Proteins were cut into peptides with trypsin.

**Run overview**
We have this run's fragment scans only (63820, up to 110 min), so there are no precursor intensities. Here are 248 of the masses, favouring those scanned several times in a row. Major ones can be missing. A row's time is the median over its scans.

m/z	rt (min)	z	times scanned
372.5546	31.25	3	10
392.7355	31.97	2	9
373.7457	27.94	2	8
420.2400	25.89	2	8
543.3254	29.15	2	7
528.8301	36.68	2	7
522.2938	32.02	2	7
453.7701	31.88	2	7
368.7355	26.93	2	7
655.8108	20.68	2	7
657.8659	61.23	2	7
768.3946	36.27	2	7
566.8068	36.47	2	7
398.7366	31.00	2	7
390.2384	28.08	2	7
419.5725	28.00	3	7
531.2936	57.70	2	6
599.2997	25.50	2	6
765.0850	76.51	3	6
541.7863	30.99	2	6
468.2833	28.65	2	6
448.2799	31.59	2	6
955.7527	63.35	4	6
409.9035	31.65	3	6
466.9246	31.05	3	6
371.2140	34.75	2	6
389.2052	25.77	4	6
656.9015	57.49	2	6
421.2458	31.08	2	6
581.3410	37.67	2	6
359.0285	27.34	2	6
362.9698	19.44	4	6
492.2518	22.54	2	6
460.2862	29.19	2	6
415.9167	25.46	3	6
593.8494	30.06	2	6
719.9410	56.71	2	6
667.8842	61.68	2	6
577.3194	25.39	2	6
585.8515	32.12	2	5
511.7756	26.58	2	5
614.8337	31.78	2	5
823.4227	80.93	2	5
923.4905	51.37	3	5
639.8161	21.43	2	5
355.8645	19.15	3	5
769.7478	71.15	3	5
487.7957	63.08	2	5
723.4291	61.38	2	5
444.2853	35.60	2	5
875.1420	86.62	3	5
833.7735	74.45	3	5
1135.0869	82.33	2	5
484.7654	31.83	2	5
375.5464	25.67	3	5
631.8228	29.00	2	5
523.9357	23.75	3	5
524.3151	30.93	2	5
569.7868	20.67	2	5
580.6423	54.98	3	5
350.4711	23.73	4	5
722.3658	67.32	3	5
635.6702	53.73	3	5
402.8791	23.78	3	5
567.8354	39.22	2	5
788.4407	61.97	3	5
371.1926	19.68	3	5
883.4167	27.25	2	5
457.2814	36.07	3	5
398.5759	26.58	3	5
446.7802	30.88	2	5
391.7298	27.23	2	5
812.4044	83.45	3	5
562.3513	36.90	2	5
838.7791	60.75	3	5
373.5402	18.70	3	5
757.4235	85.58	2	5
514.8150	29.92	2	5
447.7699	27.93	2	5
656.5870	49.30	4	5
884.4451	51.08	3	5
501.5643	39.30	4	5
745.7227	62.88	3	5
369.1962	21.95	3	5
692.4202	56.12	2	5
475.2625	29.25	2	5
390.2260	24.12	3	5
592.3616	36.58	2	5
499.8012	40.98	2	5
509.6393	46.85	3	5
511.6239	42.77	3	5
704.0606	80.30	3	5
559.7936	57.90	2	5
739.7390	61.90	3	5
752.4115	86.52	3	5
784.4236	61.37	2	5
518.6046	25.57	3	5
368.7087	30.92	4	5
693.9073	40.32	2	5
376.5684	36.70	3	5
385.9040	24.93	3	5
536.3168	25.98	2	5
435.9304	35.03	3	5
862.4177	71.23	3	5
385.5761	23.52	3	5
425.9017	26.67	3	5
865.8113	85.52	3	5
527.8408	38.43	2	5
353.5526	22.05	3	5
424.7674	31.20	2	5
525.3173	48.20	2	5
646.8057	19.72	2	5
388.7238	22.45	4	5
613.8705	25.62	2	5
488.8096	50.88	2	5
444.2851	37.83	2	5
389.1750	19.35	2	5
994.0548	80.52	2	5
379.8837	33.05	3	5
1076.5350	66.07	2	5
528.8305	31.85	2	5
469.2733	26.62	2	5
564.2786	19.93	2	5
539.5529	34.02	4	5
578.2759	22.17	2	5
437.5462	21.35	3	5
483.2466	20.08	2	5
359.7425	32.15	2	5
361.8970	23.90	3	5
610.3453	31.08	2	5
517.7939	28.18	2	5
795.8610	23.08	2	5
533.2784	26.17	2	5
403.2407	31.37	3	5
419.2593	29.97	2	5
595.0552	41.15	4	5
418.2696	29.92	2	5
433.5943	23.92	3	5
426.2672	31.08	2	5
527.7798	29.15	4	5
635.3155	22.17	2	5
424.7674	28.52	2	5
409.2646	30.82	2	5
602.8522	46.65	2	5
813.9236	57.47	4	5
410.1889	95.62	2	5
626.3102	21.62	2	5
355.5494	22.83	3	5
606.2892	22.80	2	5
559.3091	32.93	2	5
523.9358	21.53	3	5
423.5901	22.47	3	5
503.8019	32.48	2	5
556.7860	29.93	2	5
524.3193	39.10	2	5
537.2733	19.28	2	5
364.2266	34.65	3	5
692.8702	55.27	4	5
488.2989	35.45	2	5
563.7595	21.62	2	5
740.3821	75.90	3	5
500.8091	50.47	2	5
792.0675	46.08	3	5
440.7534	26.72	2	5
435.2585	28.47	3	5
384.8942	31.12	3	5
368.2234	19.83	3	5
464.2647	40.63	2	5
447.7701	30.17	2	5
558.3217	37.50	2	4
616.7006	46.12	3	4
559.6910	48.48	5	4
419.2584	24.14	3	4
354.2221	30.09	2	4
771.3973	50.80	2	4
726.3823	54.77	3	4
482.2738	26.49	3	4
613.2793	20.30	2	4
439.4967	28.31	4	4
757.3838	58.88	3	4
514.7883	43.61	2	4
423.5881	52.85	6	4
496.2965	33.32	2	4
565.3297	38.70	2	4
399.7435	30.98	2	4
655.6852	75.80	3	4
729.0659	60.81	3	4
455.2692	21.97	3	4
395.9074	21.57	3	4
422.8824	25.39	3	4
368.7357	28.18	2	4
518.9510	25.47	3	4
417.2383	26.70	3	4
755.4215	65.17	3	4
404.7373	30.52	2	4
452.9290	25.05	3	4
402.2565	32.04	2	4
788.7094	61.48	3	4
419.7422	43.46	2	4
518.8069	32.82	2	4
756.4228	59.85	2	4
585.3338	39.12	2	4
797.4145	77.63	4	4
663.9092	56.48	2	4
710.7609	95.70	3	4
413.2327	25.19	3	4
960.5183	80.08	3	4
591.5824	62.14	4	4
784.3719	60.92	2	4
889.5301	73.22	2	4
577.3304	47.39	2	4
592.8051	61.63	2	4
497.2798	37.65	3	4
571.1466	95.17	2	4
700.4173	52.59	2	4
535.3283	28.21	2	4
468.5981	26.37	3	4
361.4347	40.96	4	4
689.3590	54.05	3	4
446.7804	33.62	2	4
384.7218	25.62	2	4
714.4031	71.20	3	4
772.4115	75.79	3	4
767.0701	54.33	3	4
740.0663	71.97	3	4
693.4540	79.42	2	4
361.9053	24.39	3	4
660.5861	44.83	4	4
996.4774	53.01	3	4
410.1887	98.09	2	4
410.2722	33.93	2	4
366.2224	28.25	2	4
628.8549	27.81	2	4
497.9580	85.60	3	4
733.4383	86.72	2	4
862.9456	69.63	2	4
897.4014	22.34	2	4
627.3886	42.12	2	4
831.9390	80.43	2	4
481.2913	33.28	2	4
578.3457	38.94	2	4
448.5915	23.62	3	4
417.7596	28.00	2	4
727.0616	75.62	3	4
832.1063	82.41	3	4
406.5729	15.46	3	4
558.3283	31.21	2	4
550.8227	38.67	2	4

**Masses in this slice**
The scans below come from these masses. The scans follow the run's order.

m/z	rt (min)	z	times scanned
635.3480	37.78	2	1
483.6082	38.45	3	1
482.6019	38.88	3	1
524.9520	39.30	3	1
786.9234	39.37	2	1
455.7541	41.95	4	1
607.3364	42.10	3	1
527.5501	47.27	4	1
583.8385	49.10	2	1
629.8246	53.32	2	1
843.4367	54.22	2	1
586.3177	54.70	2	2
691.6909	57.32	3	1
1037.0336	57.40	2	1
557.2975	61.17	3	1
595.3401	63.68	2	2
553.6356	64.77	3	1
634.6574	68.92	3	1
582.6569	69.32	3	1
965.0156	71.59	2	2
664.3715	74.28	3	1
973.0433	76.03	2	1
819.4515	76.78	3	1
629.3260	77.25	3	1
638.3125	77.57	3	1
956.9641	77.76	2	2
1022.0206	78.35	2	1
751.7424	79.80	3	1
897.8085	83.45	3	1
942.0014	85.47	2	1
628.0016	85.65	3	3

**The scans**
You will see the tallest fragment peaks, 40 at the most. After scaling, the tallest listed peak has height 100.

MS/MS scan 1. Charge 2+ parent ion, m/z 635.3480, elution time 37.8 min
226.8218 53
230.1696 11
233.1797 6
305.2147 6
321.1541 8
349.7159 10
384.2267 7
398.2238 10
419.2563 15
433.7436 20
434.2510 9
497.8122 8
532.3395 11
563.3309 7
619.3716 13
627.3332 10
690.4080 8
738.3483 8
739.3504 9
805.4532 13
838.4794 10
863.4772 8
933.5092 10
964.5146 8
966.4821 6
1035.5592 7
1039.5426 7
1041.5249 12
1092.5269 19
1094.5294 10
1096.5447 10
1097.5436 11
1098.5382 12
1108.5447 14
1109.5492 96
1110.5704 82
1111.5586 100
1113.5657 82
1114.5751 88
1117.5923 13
Ions assigned: 738.35 = y6, 419.26 = b1 +(tmtpro)-N, 532.34 = b2 +I, 619.37 = b3 +S, 690.41 = b4 +A, 321.15 = y2-NH3, 305.21 = cleaved tag
Top candidate: (tmtpro)-NISANQYR [probable]

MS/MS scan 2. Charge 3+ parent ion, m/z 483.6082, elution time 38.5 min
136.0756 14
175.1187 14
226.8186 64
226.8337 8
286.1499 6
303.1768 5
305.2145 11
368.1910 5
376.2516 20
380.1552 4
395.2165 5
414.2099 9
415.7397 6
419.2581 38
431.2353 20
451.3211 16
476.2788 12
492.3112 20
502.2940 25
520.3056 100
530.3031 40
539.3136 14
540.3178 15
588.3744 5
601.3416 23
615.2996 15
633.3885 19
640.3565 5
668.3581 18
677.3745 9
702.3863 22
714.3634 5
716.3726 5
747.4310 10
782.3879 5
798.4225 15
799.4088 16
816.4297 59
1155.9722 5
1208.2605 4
Ions assigned: 175.12 = y1 +R, 303.18 = y2 +Q, 431.24 = y3 +Q, 530.30 = y4 +V, 601.34 = y5 +A, 702.39 = y6 +T, 816.43 = y7 +N, 419.26 = b1 +(tmtpro)-N, 520.31 = b2 +T, 633.39 = b3 +I, 747.43 = b4 +N, 286.15 = y2-NH3, 414.21 = y3-NH3, 798.42 = y7-H2O, 799.41 = y7-NH3, 502.29 = b2-H2O, 492.31 = a2, 305.21 = cleaved tag
Top candidate: (tmtpro)-NTINTAVQQR [secure]

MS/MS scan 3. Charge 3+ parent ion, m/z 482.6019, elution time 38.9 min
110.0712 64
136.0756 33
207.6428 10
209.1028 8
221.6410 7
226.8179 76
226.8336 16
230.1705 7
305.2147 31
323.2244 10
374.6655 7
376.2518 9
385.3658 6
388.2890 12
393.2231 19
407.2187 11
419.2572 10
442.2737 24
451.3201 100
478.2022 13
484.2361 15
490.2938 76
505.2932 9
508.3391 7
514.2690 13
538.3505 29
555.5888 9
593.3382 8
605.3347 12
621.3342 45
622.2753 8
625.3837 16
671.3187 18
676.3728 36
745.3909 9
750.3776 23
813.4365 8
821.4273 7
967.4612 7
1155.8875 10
Ions assigned: 451.32 = y1 +K(tmtpro), 538.35 = y2 +S, 625.38 = y3 +S, 514.27 = y7++, 419.26 = b2 +(tmtpro)-GG, 490.29 = b3 +A, 621.33 = b4 +M, 750.38 = b5 +E, 593.34 = a4, 305.21 = cleaved tag
Top candidate: (tmtpro)-GGAMEASSK(tmtpro) [secure]

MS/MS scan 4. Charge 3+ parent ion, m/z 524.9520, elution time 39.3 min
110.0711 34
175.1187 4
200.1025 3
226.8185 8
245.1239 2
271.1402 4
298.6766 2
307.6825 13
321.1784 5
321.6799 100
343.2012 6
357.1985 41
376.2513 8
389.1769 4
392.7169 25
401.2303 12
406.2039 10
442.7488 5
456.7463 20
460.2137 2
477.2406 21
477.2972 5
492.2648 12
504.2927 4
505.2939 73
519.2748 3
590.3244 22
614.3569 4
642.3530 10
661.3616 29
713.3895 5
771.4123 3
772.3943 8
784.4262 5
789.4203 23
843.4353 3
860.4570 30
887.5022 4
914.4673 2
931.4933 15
Ions assigned: 175.12 = y1 +R, 406.20 = y4 +SGS, 477.24 = y5 +A, 590.32 = y6 +L, 661.36 = y7 +A, 789.42 = y8 +Q, 860.46 = y9 +A, 931.49 = y10 +A, 376.25 = b1 +(tmtpro)-A, 505.29 = b2 +E, 642.35 = b3 +H, 321.68 = b3++, 713.39 = b4 +A, 357.20 = b4++, 784.43 = b5 +A, 392.72 = b5++, 456.75 = b6++ +Q, 492.26 = b7++ +A, 245.12 = y2-NH3, 389.18 = y4-NH3, 460.21 = y5-NH3, 771.41 = y8-H2O, 772.39 = y8-NH3, 843.44 = y9-NH3, 914.47 = y10-NH3, 477.30 = a2, 614.36 = a3, 519.27 = p-NH3+++, 200.10 = AQ internal, 271.14 = AAQ internal, 110.07 = Imm-H
Top candidate: (tmtpro)-AEHAAQALASGSR [secure]

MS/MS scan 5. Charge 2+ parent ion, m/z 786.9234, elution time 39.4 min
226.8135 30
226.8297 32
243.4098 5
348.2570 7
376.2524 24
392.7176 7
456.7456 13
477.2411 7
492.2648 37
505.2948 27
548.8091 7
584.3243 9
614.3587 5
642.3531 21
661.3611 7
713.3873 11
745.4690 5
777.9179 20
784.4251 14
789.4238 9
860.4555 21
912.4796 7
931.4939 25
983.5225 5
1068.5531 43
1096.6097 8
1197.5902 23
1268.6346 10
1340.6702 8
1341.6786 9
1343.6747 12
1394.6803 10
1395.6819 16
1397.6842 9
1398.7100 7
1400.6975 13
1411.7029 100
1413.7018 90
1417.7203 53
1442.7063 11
Same neutral mass as scan 4, at another charge and at about the same time. Recurring here: scan 4's b5, b6++, b7++, y5, y7, y8, y9 and y10.
Ions assigned: 477.24 = y5, 661.36 = y7 +AL, 789.42 = y8 +Q, 860.46 = y9 +A, 931.49 = y10 +A, 1068.55 = y11 +H, 1197.59 = y12 +E, 376.25 = b1 +(tmtpro)-A, 505.29 = b2 +E, 642.35 = b3 +H, 713.39 = b4 +A, 784.43 = b5 +A, 912.48 = b6 +Q, 456.75 = b6++, 983.52 = b7 +A, 492.26 = b7++, 1096.61 = b8 +L, 548.81 = b8++, 584.32 = b9++ +A, 348.26 = a1, 614.36 = a3, 777.92 = p-H2O++
Top candidate: (tmtpro)-AEHAAQALASGSR [secure]

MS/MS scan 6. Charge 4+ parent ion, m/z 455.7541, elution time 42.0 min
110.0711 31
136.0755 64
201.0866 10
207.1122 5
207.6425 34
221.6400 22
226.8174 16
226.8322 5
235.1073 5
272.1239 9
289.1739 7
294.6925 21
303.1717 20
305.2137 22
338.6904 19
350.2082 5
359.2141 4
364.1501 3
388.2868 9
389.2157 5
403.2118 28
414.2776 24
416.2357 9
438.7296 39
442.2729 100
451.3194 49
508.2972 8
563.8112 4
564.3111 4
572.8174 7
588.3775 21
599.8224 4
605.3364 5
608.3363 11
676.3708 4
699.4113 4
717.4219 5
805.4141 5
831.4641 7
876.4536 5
Ions assigned: 451.32 = y1 +K(tmtpro), 588.38 = y2 +H, 294.69 = y2++, 717.42 = y3 +E, 359.21 = y3++, 831.46 = y4 +N, 416.24 = y4++, 508.30 = y6++ +AL, 572.82 = y7++ +E, 608.34 = y8++ +A, 442.27 = b1 +(tmtpro)-H, 221.64 = b1++, 605.34 = b2 +Y, 303.17 = b2++, 676.37 = b3 +A, 338.69 = b3++, 805.41 = b4 +E, 403.21 = b4++, 876.45 = b5 +A, 438.73 = b5++, 699.41 = y3-H2O, 350.21 = y3-H2O++, 563.81 = y7-H2O++, 599.82 = y8-NH3++, 414.28 = a1, 201.09 = AE internal, 207.11 = YA-CO internal, 235.11 = YA internal, 272.12 = AEA internal, 364.15 = YAE internal, 110.07 = Imm-H, 136.08 = Imm-Y, 305.21 = cleaved tag, 564.31 = y7-H2O++ isotope
Top candidate: (tmtpro)-HYAEALNEHK(tmtpro) [secure]

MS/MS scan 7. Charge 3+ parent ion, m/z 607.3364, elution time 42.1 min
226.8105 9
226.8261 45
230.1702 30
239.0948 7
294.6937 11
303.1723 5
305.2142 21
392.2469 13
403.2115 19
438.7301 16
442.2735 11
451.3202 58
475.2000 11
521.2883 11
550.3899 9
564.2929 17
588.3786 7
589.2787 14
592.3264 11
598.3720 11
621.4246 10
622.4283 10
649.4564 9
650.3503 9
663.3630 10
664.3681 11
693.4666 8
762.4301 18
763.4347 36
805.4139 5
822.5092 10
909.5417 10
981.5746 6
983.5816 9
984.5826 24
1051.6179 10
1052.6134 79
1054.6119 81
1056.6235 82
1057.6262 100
The same neutral mass as scan 6, at another charge and at about the same time. The peaks in common include that scan's b1, b2++, b4, b4++, b5++, y1, y2 and y2++.
Ions assigned: 451.32 = y1 +K(tmtpro), 588.38 = y2 +H, 294.69 = y2++, 442.27 = b1 +(tmtpro)-H, 303.17 = b2++ +Y, 805.41 = b4 +AE, 403.21 = b4++, 438.73 = b5++ +A, 305.21 = cleaved tag
Top candidate: (tmtpro)-HYAEALNEHK(tmtpro) [secure]

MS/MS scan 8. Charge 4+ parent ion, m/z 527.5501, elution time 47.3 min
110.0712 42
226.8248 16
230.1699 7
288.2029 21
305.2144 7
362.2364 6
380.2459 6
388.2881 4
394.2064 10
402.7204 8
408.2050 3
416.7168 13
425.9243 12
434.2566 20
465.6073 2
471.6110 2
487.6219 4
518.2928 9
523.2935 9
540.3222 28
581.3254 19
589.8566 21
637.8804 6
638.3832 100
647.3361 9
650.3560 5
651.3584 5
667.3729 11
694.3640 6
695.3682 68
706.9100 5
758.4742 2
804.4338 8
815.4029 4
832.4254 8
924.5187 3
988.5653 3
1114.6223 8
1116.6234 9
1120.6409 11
Ions assigned: 288.20 = y2 +LR, 518.29 = y4 +TE, 647.34 = y5 +E, 540.32 = y6++ +K(tmtpro), 589.86 = y7++ +V, 638.38 = y8++ +P, 425.92 = y8+++, 706.91 = y9++ +H, 471.61 = y9+++, 434.26 = b1 +(tmtpro)-E, 581.33 = b2 +F, 695.37 = b3 +N, 832.43 = b4 +H, 416.72 = b4++, 487.62 = b7+++ +PVK(tmtpro), 815.40 = b4-NH3, 408.21 = b4-NH3++, 667.37 = a3, 804.43 = a4, 523.29 = p-NH3++++, 758.47 = PVK(tmtpro)E internal, 988.57 = PVK(tmtpro)ETE internal, 110.07 = Imm-H, 305.21 = cleaved tag
Top candidate: (tmtpro)-EFNHPVK(tmtpro)ETELR [secure]

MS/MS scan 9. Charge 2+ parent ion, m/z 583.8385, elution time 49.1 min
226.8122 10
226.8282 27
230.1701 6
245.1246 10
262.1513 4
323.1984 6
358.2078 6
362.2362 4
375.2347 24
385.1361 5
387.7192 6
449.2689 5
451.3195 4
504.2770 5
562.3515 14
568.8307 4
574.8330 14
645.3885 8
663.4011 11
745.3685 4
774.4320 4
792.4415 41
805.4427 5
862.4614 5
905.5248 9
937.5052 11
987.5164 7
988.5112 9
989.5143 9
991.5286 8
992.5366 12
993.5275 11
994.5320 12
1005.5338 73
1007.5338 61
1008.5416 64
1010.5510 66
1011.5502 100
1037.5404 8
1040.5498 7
Ions assigned: 262.15 = y2 +SR, 375.23 = y3 +L, 504.28 = y4 +E, 805.44 = y7 +SLT, 362.24 = b1 +(tmtpro)-G, 449.27 = b2 +S, 562.35 = b3 +L, 663.40 = b4 +T, 792.44 = b5 +E, 905.52 = b6 +L, 245.12 = y2-NH3, 358.21 = y3-NH3, 645.39 = b4-H2O, 774.43 = b5-H2O, 574.83 = p-H2O++
Top candidate: (tmtpro)-GSLTELSR [secure]

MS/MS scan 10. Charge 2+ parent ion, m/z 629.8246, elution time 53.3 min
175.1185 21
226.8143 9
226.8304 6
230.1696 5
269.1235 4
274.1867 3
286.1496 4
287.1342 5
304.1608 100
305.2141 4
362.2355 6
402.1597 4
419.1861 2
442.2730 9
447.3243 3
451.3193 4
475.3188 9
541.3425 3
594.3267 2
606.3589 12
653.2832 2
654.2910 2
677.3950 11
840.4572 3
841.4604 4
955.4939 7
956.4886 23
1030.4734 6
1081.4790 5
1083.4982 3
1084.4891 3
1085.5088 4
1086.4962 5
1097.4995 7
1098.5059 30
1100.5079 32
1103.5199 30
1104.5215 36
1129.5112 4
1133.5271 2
Ions assigned: 175.12 = y1 +R, 304.16 = y2 +E, 419.19 = y3 +D, 653.28 = y5 +AY, 362.24 = b1 +(tmtpro)-G, 475.32 = b2 +L, 606.36 = b3 +M, 677.40 = b4 +A, 840.46 = b5 +Y, 955.49 = b6 +D, 286.15 = y2-H2O, 287.13 = y2-NH3, 402.16 = y3-NH3, 447.32 = a2, 305.21 = cleaved tag
Top candidate: (tmtpro)-GLMAYDER [secure]

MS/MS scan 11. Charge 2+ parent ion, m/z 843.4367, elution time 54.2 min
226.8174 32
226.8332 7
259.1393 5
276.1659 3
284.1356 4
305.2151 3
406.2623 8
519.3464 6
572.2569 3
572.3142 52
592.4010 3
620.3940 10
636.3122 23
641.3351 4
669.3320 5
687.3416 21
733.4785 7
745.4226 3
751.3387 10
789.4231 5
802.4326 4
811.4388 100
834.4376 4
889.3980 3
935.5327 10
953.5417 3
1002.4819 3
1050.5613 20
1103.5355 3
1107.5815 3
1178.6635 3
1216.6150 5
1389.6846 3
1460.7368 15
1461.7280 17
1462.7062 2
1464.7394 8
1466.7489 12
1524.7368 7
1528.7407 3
Ions assigned: 276.17 = y2 +TR, 636.31 = y6, 751.34 = y7 +N(deam), 406.26 = b1 +(tmtpro)-T, 519.35 = b2 +L, 620.39 = b3 +T, 733.48 = b4 +I, 935.53 = b6 +SD, 1050.56 = b7 +N(deam), 1107.58 = b8 +G, 259.14 = y2-NH3, 572.31 = y6-CH4SO, 687.34 = y7-CH4SO, 889.40 = y9-CH4SO, 1002.48 = y10-CH4SO, 1103.54 = y11-CH4SO, 1216.62 = y12-CH4SO, 592.40 = a3, 811.44 = p-CH4SO++, 834.44 = p-H2O++, 305.22 = cleaved tag
Top candidate: (tmtpro)-TLTISDN(deam)GVGM(ox)TR [secure]

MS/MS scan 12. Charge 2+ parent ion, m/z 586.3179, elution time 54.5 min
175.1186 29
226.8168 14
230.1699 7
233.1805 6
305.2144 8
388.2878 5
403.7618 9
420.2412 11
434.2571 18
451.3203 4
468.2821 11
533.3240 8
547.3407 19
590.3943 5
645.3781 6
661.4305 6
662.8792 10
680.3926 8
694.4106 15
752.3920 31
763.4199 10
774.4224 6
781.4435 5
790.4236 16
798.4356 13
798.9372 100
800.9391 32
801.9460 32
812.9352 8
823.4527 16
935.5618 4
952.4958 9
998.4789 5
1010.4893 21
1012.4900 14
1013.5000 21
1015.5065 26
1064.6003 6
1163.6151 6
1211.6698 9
Ions assigned: 175.12 = y1 +R, 752.39 = y6, 420.24 = b1 +(tmtpro)-D, 533.32 = b2 +I, 680.39 = b3 +F, 781.44 = b4 +T, 305.21 = cleaved tag
Top candidate: (tmtpro)-DIFTSER [favoured]

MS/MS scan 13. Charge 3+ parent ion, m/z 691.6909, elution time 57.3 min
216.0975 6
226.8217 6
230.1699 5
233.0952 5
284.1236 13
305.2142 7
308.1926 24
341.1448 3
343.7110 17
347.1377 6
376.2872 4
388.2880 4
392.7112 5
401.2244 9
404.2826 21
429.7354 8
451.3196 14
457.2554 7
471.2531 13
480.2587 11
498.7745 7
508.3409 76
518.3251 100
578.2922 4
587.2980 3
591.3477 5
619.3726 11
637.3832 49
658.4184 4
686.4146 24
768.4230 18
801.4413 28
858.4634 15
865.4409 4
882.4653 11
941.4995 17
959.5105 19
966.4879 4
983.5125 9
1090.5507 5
Ions assigned: 451.32 = y1 +K(tmtpro), 508.34 = y2 +G, 637.38 = y3 +E, 768.42 = y4 +M, 882.47 = y5 +N, 983.51 = y6 +T, 404.28 = b1 +(tmtpro)-V, 518.33 = b2 +N, 686.41 = b4 +PA, 801.44 = b5 +D, 858.46 = b6 +G, 959.51 = b7 +T, 1090.55 = b8 +M, 619.37 = y3-H2O, 865.44 = y5-NH3, 966.49 = y6-NH3, 941.50 = b7-H2O, 376.29 = a1, 658.42 = a4, 216.10 = TN internal, 233.10 = TM internal, 284.12 = PAD internal, 341.14 = PADG internal, 347.14 = MTN internal, 305.21 = cleaved tag
Top candidate: (tmtpro)-VNPADGTMTNMEGK(tmtpro) [secure]

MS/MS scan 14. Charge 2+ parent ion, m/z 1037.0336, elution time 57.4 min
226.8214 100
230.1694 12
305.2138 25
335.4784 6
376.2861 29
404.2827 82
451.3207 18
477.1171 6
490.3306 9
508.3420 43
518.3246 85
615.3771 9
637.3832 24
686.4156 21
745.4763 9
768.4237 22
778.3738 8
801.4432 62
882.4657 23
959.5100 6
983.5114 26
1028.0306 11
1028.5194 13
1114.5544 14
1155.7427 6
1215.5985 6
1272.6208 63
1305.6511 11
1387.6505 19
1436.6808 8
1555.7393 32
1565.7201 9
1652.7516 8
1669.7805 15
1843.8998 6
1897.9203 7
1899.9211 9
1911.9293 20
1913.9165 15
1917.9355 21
The same neutral mass as scan 13, at another charge and at about the same time. The peaks in common include scan 13's b5, b7, y1, y2, y3, y4, y5 and y6.
Ions assigned: 451.32 = y1 +K(tmtpro), 508.34 = y2 +G, 637.38 = y3 +E, 768.42 = y4 +M, 882.47 = y5 +N, 983.51 = y6 +T, 1114.55 = y7 +M, 1215.60 = y8 +T, 1272.62 = y9 +G, 1387.65 = y10 +D, 1555.74 = y12 +PA, 778.37 = y12++, 1669.78 = y13 +N, 404.28 = b1 +(tmtpro)-V, 518.32 = b2 +N, 615.38 = b3 +P, 686.42 = b4 +A, 801.44 = b5 +D, 959.51 = b7 +GT, 1305.65 = b10 +MTN, 1436.68 = b11 +M, 1565.72 = b12 +E, 1652.75 = y13-NH3, 376.29 = a1, 490.33 = a2, 1028.03 = p-H2O++, 1028.52 = p-NH3++, 305.21 = cleaved tag
Top candidate: (tmtpro)-VNPADGTMTNMEGK(tmtpro) [secure]

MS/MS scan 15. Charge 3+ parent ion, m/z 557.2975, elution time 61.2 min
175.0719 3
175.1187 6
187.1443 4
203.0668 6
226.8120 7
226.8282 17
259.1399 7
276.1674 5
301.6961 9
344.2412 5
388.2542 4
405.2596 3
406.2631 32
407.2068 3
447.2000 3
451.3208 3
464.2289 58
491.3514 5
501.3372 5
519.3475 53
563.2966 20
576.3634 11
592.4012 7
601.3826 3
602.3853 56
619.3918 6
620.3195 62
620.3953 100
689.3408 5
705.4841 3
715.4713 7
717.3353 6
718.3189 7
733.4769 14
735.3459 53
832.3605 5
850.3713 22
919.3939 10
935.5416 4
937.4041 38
Compared with scan 11, this peptide measures about 15.99 Da lighter. Recurring here: that scan's b1, b2, b3, b4, b6 and y2. Moved by the same mass: scan 11's y6 to 620.32, y7 to 735.35.
Ions assigned: 175.12 = y1 +R, 276.17 = y2 +T, 407.21 = y3 +M, 464.23 = y4 +G, 563.30 = y5 +V, 620.32 = y6 +G, 735.35 = y7 +N(deam), 850.37 = y8 +D, 937.40 = y9 +S, 406.26 = b1 +(tmtpro)-T, 519.35 = b2 +L, 620.40 = b3 +T, 733.48 = b4 +I, 935.54 = b6 +SD, 259.14 = y2-NH3, 447.20 = y4-NH3, 717.34 = y7-H2O, 718.32 = y7-NH3, 832.36 = y8-H2O, 919.39 = y9-H2O, 501.34 = b2-H2O, 602.39 = b3-H2O, 715.47 = b4-H2O, 491.35 = a2, 592.40 = a3, 705.48 = a4, 175.07 = SD-CO internal, 203.07 = SD internal
Top candidate: (tmtpro)-TLTISDN(deam)GVGMTR [secure]

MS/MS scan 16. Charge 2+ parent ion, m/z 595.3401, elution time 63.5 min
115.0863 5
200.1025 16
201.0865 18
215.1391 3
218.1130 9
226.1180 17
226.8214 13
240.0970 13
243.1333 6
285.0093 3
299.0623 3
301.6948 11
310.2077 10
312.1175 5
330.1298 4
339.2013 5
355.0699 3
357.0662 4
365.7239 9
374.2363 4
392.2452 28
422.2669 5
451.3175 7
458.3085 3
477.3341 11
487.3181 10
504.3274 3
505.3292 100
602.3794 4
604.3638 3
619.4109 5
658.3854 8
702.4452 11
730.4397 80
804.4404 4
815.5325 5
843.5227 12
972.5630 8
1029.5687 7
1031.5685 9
Ions assigned: 218.11 = y2 +QA, 392.25 = b1 +(tmtpro)-S, 505.33 = b2 +L, 602.38 = b3 +P, 730.44 = b4 +Q, 843.52 = b5 +L, 972.56 = b6 +E, 200.10 = y2-H2O, 201.09 = y2-NH3, 330.13 = y3-NH3, 487.32 = b2-H2O, 477.33 = a2, 702.45 = a4, 815.53 = a5, 215.14 = LE-CO internal, 226.12 = PQ internal, 243.13 = LE internal, 339.20 = LPQ internal
Top candidate: (tmtpro)-SLPQLEQA [secure]

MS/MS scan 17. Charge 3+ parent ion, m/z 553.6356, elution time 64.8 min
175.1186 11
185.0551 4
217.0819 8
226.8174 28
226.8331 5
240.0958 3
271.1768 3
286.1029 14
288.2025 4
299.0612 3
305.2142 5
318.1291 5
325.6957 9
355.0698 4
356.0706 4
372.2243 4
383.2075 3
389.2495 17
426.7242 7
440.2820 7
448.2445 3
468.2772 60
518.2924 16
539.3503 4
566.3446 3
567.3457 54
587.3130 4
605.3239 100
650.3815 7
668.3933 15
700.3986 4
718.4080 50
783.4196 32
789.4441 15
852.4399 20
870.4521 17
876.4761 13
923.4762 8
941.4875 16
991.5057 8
Ions assigned: 175.12 = y1 +R, 288.20 = y2 +L, 389.25 = y3 +T, 518.29 = y4 +E, 605.32 = y5 +S, 718.41 = y6 +I, 789.44 = y7 +A, 876.48 = y8 +S, 991.51 = y9 +D, 468.28 = b1 +(tmtpro)-Y, 567.35 = b2 +V, 668.39 = b3 +T, 783.42 = b4 +D, 870.45 = b5 +S, 941.49 = b6 +A, 271.18 = y2-NH3, 372.22 = y3-NH3, 587.31 = y5-H2O, 700.40 = y6-H2O, 650.38 = b3-H2O, 852.44 = b5-H2O, 923.48 = b6-H2O, 440.28 = a1, 539.35 = a2, 217.08 = TD internal, 318.13 = SET internal, 305.21 = cleaved tag
Top candidate: (tmtpro)-YVTDSAISETLR [secure]

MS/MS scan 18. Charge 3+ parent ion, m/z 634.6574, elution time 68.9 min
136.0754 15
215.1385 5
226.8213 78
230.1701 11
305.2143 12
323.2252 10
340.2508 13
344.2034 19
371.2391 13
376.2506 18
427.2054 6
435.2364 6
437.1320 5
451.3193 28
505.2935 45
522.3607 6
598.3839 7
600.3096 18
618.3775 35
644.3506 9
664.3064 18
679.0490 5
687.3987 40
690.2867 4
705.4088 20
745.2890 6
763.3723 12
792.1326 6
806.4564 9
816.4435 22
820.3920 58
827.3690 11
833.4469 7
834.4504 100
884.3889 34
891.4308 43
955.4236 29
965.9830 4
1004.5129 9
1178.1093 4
Ions assigned: 435.24 = y3 +M(ox)IR, 664.31 = y5 +ND, 827.37 = y6 +Y, 884.39 = y7 +G, 955.42 = y8 +A, 376.25 = b1 +(tmtpro)-A, 505.29 = b2 +E, 618.38 = b3 +L, 705.41 = b4 +S, 834.45 = b5 +E, 371.24 = y3-CH4SO, 600.31 = y5-CH4SO, 763.37 = y6-CH4SO, 820.39 = y7-CH4SO, 891.43 = y8-CH4SO, 1004.51 = y9-CH4SO, 687.40 = b4-H2O, 816.44 = b5-H2O, 806.46 = a5, 136.08 = Imm-Y, 305.21 = cleaved tag
Top candidate: (tmtpro)-AELSELAGYNDM(ox)IR [secure]

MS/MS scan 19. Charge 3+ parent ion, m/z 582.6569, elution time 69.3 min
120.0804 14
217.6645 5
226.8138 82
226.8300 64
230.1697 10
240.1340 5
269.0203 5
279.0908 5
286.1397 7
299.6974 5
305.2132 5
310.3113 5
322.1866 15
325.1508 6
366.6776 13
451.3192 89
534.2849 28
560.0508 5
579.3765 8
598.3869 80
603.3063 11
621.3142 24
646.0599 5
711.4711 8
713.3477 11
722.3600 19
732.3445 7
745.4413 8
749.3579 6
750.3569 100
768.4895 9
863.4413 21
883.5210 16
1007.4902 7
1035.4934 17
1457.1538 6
Ions assigned: 451.32 = y1 +K(tmtpro), 598.39 = y2 +F, 299.70 = y2++, 711.47 = y3 +L, 768.49 = y4 +G, 883.52 = y5 +N(deam), 534.28 = b3 +(tmtpro)-GGD, 621.31 = b4 +S, 750.36 = b5 +E, 863.44 = b6 +L, 1035.49 = b8 +N(deam)G, 603.31 = b4-H2O, 732.34 = b5-H2O, 722.36 = a5, 1007.49 = a8, 286.14 = LN(deam)G internal, 120.08 = Imm-F, 305.21 = cleaved tag
Top candidate: (tmtpro)-GGDSELN(deam)GLFK(tmtpro) [probable]

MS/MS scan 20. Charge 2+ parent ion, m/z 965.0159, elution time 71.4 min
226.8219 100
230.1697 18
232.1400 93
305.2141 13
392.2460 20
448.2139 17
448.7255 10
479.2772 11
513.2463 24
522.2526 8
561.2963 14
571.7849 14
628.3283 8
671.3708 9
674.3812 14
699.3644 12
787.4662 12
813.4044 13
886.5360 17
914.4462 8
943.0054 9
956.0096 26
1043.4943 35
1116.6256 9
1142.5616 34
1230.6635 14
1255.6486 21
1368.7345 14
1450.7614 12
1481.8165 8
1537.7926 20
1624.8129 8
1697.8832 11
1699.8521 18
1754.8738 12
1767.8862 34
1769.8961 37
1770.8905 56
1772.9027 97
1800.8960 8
Ions assigned: 232.14 = y2 +GR, 448.21 = y4 +TD, 561.30 = y5 +L, 674.38 = y6 +L, 787.47 = y7 +I, 886.54 = y8 +V, 1116.63 = y10 +TE, 1230.66 = y11 +N, 1450.76 = y13 +GY, 1537.79 = y14 +S, 392.25 = b1 +(tmtpro)-S, 479.28 = b2 +S, 699.36 = b4 +GY, 813.40 = b5 +N, 914.45 = b6 +T, 1043.49 = b7 +E, 1142.56 = b8 +V, 1255.65 = b9 +I, 1368.73 = b10 +L, 1481.82 = b11 +L, 1697.88 = b13 +TD, 671.37 = a4, 956.01 = p-H2O++, 305.21 = cleaved tag
Top candidate: (tmtpro)-SSGYNTEVILLTDGR [secure]

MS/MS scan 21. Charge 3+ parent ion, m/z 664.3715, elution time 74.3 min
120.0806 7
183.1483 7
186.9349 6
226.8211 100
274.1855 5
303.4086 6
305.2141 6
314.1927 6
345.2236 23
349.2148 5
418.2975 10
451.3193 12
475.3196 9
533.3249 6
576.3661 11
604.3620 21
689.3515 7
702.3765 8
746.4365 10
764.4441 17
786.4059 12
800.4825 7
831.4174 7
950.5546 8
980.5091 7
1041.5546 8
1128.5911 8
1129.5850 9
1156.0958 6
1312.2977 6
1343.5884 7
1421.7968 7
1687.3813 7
Ions assigned: 274.19 = y2 +VR, 345.22 = y3 +A, 702.38 = y6 +LEN(deam), 831.42 = y7 +E, 1041.55 = y9 +PI, 1128.59 = y10 +S, 418.30 = b1 +(tmtpro)-L, 475.32 = b2 +G, 576.37 = b3 +T, 764.44 = b5 +ST, 950.55 = b7 +VS, 746.44 = b5-H2O, 305.21 = cleaved tag, 1129.59 = y10 isotope
Top candidate: (tmtpro)-LGTSTVSPIELEN(deam)AVR [secure]

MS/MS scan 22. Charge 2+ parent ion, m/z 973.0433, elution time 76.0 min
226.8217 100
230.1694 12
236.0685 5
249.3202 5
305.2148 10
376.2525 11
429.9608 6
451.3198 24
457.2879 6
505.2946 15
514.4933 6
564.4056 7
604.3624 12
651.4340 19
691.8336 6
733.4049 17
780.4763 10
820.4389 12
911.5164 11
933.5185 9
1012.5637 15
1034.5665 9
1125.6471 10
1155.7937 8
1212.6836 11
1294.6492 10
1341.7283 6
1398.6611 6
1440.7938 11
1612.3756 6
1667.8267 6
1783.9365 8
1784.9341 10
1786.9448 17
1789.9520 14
Ions assigned: 451.32 = y1 +K(tmtpro), 564.41 = y2 +L, 651.43 = y3 +S, 780.48 = y4 +E, 911.52 = y5 +M, 1012.56 = y6 +T, 1125.65 = y7 +L, 1212.68 = y8 +S, 1341.73 = y9 +E, 1440.79 = y10 +V, 376.25 = b1 +(tmtpro)-A, 505.29 = b2 +E, 604.36 = b3 +V, 733.40 = b4 +E, 820.44 = b5 +S, 933.52 = b6 +L, 1034.57 = b7 +T, 1294.65 = b9 +ME, 305.21 = cleaved tag
Top candidate: (tmtpro)-AEVESLTMESLK(tmtpro) [secure]

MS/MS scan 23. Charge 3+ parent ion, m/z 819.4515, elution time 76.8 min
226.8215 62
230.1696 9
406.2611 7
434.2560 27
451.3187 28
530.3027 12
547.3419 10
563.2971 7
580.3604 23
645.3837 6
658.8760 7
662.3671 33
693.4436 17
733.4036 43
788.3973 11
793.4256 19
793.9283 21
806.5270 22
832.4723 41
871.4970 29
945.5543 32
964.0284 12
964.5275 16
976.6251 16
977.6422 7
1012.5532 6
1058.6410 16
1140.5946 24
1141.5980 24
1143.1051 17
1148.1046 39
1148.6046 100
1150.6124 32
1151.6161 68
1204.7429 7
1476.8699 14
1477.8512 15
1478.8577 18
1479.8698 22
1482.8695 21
Ions assigned: 530.30 = y6, 871.50 = y9 +VIE, 1140.59 = y12 +PGD, 434.26 = b1 +(tmtpro)-E, 563.30 = b2 +E, 662.37 = b3 +V, 733.40 = b4 +A, 658.88 = b9++, 793.43 = b12++ +PGD, 964.03 = b15++ +VIE, 406.26 = a1, 793.93 = b12++ isotope, 964.53 = b15++ isotope, 1141.60 = y12 isotope
Top candidate: (tmtpro)-EEVAINSLRPGDVIEVAAGGR [probable]
Apparently also in the isolation window: (tmtpro)-EIDAVLIEK(tmtpro) (2+, m/z 819.50): 451.32 = y1, 547.34 = b2, 580.36 = y2, 693.44 = y3, 806.53 = y4, 832.47 = b5, 945.55 = b6, 1058.64 = b7, 1204.74 = y8

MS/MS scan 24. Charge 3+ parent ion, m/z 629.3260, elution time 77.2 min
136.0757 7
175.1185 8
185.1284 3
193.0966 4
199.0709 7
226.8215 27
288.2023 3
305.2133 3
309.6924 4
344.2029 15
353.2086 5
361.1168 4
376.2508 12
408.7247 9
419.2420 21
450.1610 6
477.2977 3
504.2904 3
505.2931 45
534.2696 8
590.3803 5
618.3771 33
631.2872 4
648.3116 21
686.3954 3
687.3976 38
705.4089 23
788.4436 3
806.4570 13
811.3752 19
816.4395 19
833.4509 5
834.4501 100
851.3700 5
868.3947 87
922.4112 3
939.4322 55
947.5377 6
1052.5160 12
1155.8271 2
Compared with scan 18, the neutral mass is about 15.99 Da lighter. Recurring here: scan 18's b1, b2, b3, b4 and b5. Shifted by that mass: scan 18's y3 to 419.24, y5 to 648.31, y6 to 811.38, y7 to 868.39, y8 to 939.43.
Ions assigned: 175.12 = y1 +R, 288.20 = y2 +I, 419.24 = y3 +M, 534.27 = y4 +D, 648.31 = y5 +N, 811.38 = y6 +Y, 868.39 = y7 +G, 939.43 = y8 +A, 1052.52 = y9 +L, 376.25 = b1 +(tmtpro)-A, 505.29 = b2 +E, 618.38 = b3 +L, 705.41 = b4 +S, 834.45 = b5 +E, 947.54 = b6 +L, 631.29 = y5-NH3, 851.37 = y7-NH3, 922.41 = y8-NH3, 687.40 = b4-H2O, 816.44 = b5-H2O, 477.30 = a2, 590.38 = a3, 806.46 = a5, 185.13 = LA internal, 361.12 = NDM internal, 450.16 = GYND internal, 136.08 = Imm-Y, 305.21 = cleaved tag
Top candidate: (tmtpro)-AELSELAGYNDMIR [secure]

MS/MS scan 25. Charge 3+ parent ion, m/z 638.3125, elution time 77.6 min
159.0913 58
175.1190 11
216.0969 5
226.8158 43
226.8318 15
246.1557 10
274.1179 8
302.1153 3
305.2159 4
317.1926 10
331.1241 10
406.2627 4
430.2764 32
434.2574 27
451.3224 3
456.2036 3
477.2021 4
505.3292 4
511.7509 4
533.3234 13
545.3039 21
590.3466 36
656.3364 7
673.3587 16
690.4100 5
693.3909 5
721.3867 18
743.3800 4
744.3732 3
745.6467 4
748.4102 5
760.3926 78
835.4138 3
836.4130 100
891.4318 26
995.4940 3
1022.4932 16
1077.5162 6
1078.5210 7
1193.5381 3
Ions assigned: 175.12 = y1 +R, 246.16 = y2 +A, 317.19 = y3 +A, 430.28 = y4 +L, 545.30 = y5 +D, 673.36 = y6 +Q, 760.39 = y7 +S, 891.43 = y8 +M, 1077.52 = y9 +W, 434.26 = b1 +(tmtpro)-E, 533.32 = b2 +V, 590.35 = b3 +G, 721.39 = b4 +M, 836.41 = b5 +D, 1022.49 = b6 +W, 656.34 = y6-NH3, 406.26 = a1, 505.33 = a2, 693.39 = a4, 216.10 = SQ internal, 274.12 = DW-CO internal, 302.12 = DW internal, 331.12 = SQD internal, 159.09 = Imm-W, 305.22 = cleaved tag, 1078.52 = y9 isotope
Top candidate: (tmtpro)-EVGMDWMSQDLAAR [secure]

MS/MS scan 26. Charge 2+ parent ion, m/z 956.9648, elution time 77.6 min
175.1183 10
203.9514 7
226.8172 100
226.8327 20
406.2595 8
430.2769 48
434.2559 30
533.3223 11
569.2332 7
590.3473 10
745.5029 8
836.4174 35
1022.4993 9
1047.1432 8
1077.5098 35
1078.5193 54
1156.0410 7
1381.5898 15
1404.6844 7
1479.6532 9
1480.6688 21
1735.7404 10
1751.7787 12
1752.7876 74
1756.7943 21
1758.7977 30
Same neutral mass as scan 25, at another charge and at about the same time. The peaks in common include that scan's b1, b2, b3, b5, b6, y1, y4 and y9.
Ions assigned: 175.12 = y1 +R, 430.28 = y4 +LAA, 1077.51 = y9, 1479.65 = y13, 434.26 = b1 +(tmtpro)-E, 533.32 = b2 +V, 590.35 = b3 +G, 836.42 = b5 +MD, 1022.50 = b6 +W, 406.26 = a1
Top candidate: (tmtpro)-EVGMDWMSQDLAAR [secure]

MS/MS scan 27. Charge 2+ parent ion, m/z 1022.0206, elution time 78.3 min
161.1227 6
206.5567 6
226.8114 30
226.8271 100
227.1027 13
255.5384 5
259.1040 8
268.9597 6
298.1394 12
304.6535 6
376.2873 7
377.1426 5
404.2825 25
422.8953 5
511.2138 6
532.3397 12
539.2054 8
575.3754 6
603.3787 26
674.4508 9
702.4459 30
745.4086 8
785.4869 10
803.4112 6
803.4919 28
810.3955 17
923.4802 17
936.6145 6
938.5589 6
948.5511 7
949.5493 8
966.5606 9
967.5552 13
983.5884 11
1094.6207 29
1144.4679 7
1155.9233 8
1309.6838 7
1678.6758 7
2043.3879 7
Ions assigned: 404.28 = b1 +(tmtpro)-V, 532.34 = b2 +Q, 603.38 = b3 +A, 702.45 = b4 +V, 803.49 = b5 +T, 966.56 = b6 +Y, 1094.62 = b7 +Q, 785.49 = b5-H2O, 948.55 = b6-H2O, 376.29 = a1, 575.38 = a3, 674.45 = a4, 938.56 = a6, 259.10 = SGN internal, 298.14 = PEA internal, 377.14 = NFD internal, 949.55 = b6-H2O isotope
Top candidate: (tmtpro)-VQAVTYQPEASGNFDL [probable]

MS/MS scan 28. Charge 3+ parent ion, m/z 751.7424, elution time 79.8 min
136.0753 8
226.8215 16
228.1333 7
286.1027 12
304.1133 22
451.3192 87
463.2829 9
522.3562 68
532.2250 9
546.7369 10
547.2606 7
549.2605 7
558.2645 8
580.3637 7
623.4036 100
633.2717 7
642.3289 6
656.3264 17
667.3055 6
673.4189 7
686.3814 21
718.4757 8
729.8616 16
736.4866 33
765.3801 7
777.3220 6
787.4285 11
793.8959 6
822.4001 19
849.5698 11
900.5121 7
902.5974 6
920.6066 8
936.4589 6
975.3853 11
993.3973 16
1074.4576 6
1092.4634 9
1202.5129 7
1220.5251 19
Ions assigned: 451.32 = y1 +K(tmtpro), 522.36 = y2 +A, 623.40 = y3 +T, 736.49 = y4 +L, 849.57 = y5 +L, 920.61 = y6 +A, 304.11 = b3 +TSD, 532.23 = b5 +LD, 633.27 = b6 +T, 777.32 = b8 +GS, 993.40 = b10 +SE, 1092.46 = b11 +V, 1220.53 = b12 +Q, 718.48 = y4-H2O, 902.60 = y6-H2O, 286.10 = b3-H2O, 975.39 = b10-H2O, 1074.46 = b11-H2O, 1202.51 = b12-H2O, 228.13 = VQ internal
Top candidate: TSDLDTGSSEVQIALLTAK(tmtpro) [secure]

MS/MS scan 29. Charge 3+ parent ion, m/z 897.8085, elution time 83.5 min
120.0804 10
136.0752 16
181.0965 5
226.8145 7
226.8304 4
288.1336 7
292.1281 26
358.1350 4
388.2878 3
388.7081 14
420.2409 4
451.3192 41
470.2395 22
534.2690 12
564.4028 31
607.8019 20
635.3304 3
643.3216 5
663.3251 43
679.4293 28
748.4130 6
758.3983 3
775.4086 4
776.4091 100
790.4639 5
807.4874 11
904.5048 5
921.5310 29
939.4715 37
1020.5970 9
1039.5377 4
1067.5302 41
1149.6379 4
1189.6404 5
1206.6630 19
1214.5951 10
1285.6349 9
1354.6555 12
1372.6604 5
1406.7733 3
Ions assigned: 451.32 = y1 +K(tmtpro), 564.40 = y2 +L, 679.43 = y3 +D, 807.49 = y4 +Q, 921.53 = y5 +N, 1020.60 = y6 +V, 1149.64 = y7 +E, 1206.66 = y8 +G, 1406.77 = y10 +SI, 420.24 = b1 +(tmtpro)-D, 663.33 = b3 +NE, 776.41 = b4 +I, 939.47 = b5 +Y, 1067.53 = b6 +Q, 1214.60 = b7 +F, 1285.63 = b8 +A, 1372.66 = b9 +S, 790.46 = y4-NH3, 904.50 = y5-NH3, 1189.64 = y8-NH3, 758.40 = b4-H2O, 1354.66 = b9-H2O, 635.33 = a3, 748.41 = a4, 1039.54 = a6, 292.13 = YQ internal, 358.14 = NQD internal, 120.08 = Imm-F, 136.08 = Imm-Y
Top candidate: (tmtpro)-DNEIYQFASIGEVNQDLK(tmtpro) [secure]

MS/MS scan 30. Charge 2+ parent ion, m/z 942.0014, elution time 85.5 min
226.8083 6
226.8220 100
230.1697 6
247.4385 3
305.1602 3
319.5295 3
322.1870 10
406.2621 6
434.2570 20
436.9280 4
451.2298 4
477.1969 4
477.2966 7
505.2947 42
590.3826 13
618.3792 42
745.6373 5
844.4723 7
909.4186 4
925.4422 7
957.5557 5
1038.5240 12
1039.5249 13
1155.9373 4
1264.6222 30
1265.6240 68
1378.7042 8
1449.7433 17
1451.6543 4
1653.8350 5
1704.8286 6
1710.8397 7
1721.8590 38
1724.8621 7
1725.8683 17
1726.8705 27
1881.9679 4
Ions assigned: 322.19 = y2 +FR, 451.23 = y3 +E, 925.44 = y7, 1038.52 = y8 +L, 1264.62 = y10 +PE, 434.26 = b1 +(tmtpro)-E, 505.29 = b2 +A, 618.38 = b3 +I, 844.47 = b5 +PE, 957.56 = b6 +L, 305.16 = y2-NH3, 406.26 = a1, 477.30 = a2, 590.38 = a3, 1039.52 = y8 isotope, 1265.62 = y10 isotope
Top candidate: (tmtpro)-EAIPELPTFEEFR picked at isotope +1 [secure]

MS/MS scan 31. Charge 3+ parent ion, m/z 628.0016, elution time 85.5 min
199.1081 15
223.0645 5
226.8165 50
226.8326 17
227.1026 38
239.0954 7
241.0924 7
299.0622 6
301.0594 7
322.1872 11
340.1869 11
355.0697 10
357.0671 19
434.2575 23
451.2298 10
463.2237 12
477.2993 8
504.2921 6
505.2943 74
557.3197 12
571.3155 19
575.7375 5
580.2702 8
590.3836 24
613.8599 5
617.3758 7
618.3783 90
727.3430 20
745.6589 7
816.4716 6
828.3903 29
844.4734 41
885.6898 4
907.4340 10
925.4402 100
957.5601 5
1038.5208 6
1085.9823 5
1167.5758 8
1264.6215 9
Ions assigned: 322.19 = y2 +FR, 451.23 = y3 +E, 580.27 = y4 +E, 727.34 = y5 +F, 828.39 = y6 +T, 925.44 = y7 +P, 463.22 = y7++, 1038.52 = y8 +L, 1167.58 = y9 +E, 1264.62 = y10 +P, 434.26 = b1 +(tmtpro)-E, 505.29 = b2 +A, 618.38 = b3 +I, 844.47 = b5 +PE, 957.56 = b6 +L, 907.43 = y7-H2O, 477.30 = a2, 590.38 = a3, 199.11 = PT internal, 227.10 = PE internal, 340.19 = IPE internal
Top candidate: (tmtpro)-EAIPELPTFEEFR [secure]

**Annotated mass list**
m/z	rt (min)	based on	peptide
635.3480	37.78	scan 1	(tmtpro)-NISANQYR
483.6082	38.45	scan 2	(tmtpro)-NTINTAVQQR
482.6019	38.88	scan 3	(tmtpro)-GGAMEASSK(tmtpro)
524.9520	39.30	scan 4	(tmtpro)-AEHAAQALASGSR
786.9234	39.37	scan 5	(tmtpro)-AEHAAQALASGSR
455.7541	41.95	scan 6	(tmtpro)-HYAEALNEHK(tmtpro)
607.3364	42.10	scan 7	(tmtpro)-HYAEALNEHK(tmtpro)
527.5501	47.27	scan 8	(tmtpro)-EFNHPVK(tmtpro)ETELR
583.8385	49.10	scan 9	(tmtpro)-GSLTELSR
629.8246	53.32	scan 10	(tmtpro)-GLMAYDER
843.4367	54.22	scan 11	(tmtpro)-TLTISDN(deam)GVGM(ox)TR
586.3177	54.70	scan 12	(tmtpro)-DIFTSER (uncertain)
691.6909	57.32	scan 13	(tmtpro)-VNPADGTMTNMEGK(tmtpro)
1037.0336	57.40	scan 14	(tmtpro)-VNPADGTMTNMEGK(tmtpro)
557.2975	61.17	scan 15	(tmtpro)-TLTISDN(deam)GVGMTR
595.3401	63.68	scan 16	(tmtpro)-SLPQLEQA
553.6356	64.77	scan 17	(tmtpro)-YVTDSAISETLR
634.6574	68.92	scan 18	(tmtpro)-AELSELAGYNDM(ox)IR
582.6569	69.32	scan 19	(tmtpro)-GGDSELN(deam)GLFK(tmtpro)
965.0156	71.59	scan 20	(tmtpro)-SSGYNTEVILLTDGR
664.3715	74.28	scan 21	(tmtpro)-LGTSTVSPIELEN(deam)AVR
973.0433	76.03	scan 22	(tmtpro)-AEVESLTMESLK(tmtpro)
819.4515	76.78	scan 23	(tmtpro)-EEVAINSLRPGDVIEVAAGGR
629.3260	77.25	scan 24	(tmtpro)-AELSELAGYNDMIR
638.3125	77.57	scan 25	(tmtpro)-EVGMDWMSQDLAAR
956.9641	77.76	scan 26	(tmtpro)-EVGMDWMSQDLAAR
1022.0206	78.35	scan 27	(tmtpro)-VQAVTYQPEASGNFDL
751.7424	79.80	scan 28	TSDLDTGSSEVQIALLTAK(tmtpro)
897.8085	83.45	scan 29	(tmtpro)-DNEIYQFASIGEVNQDLK(tmtpro)
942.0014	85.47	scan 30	(tmtpro)-EAIPELPTFEEFR picked at isotope +1
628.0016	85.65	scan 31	(tmtpro)-EAIPELPTFEEFR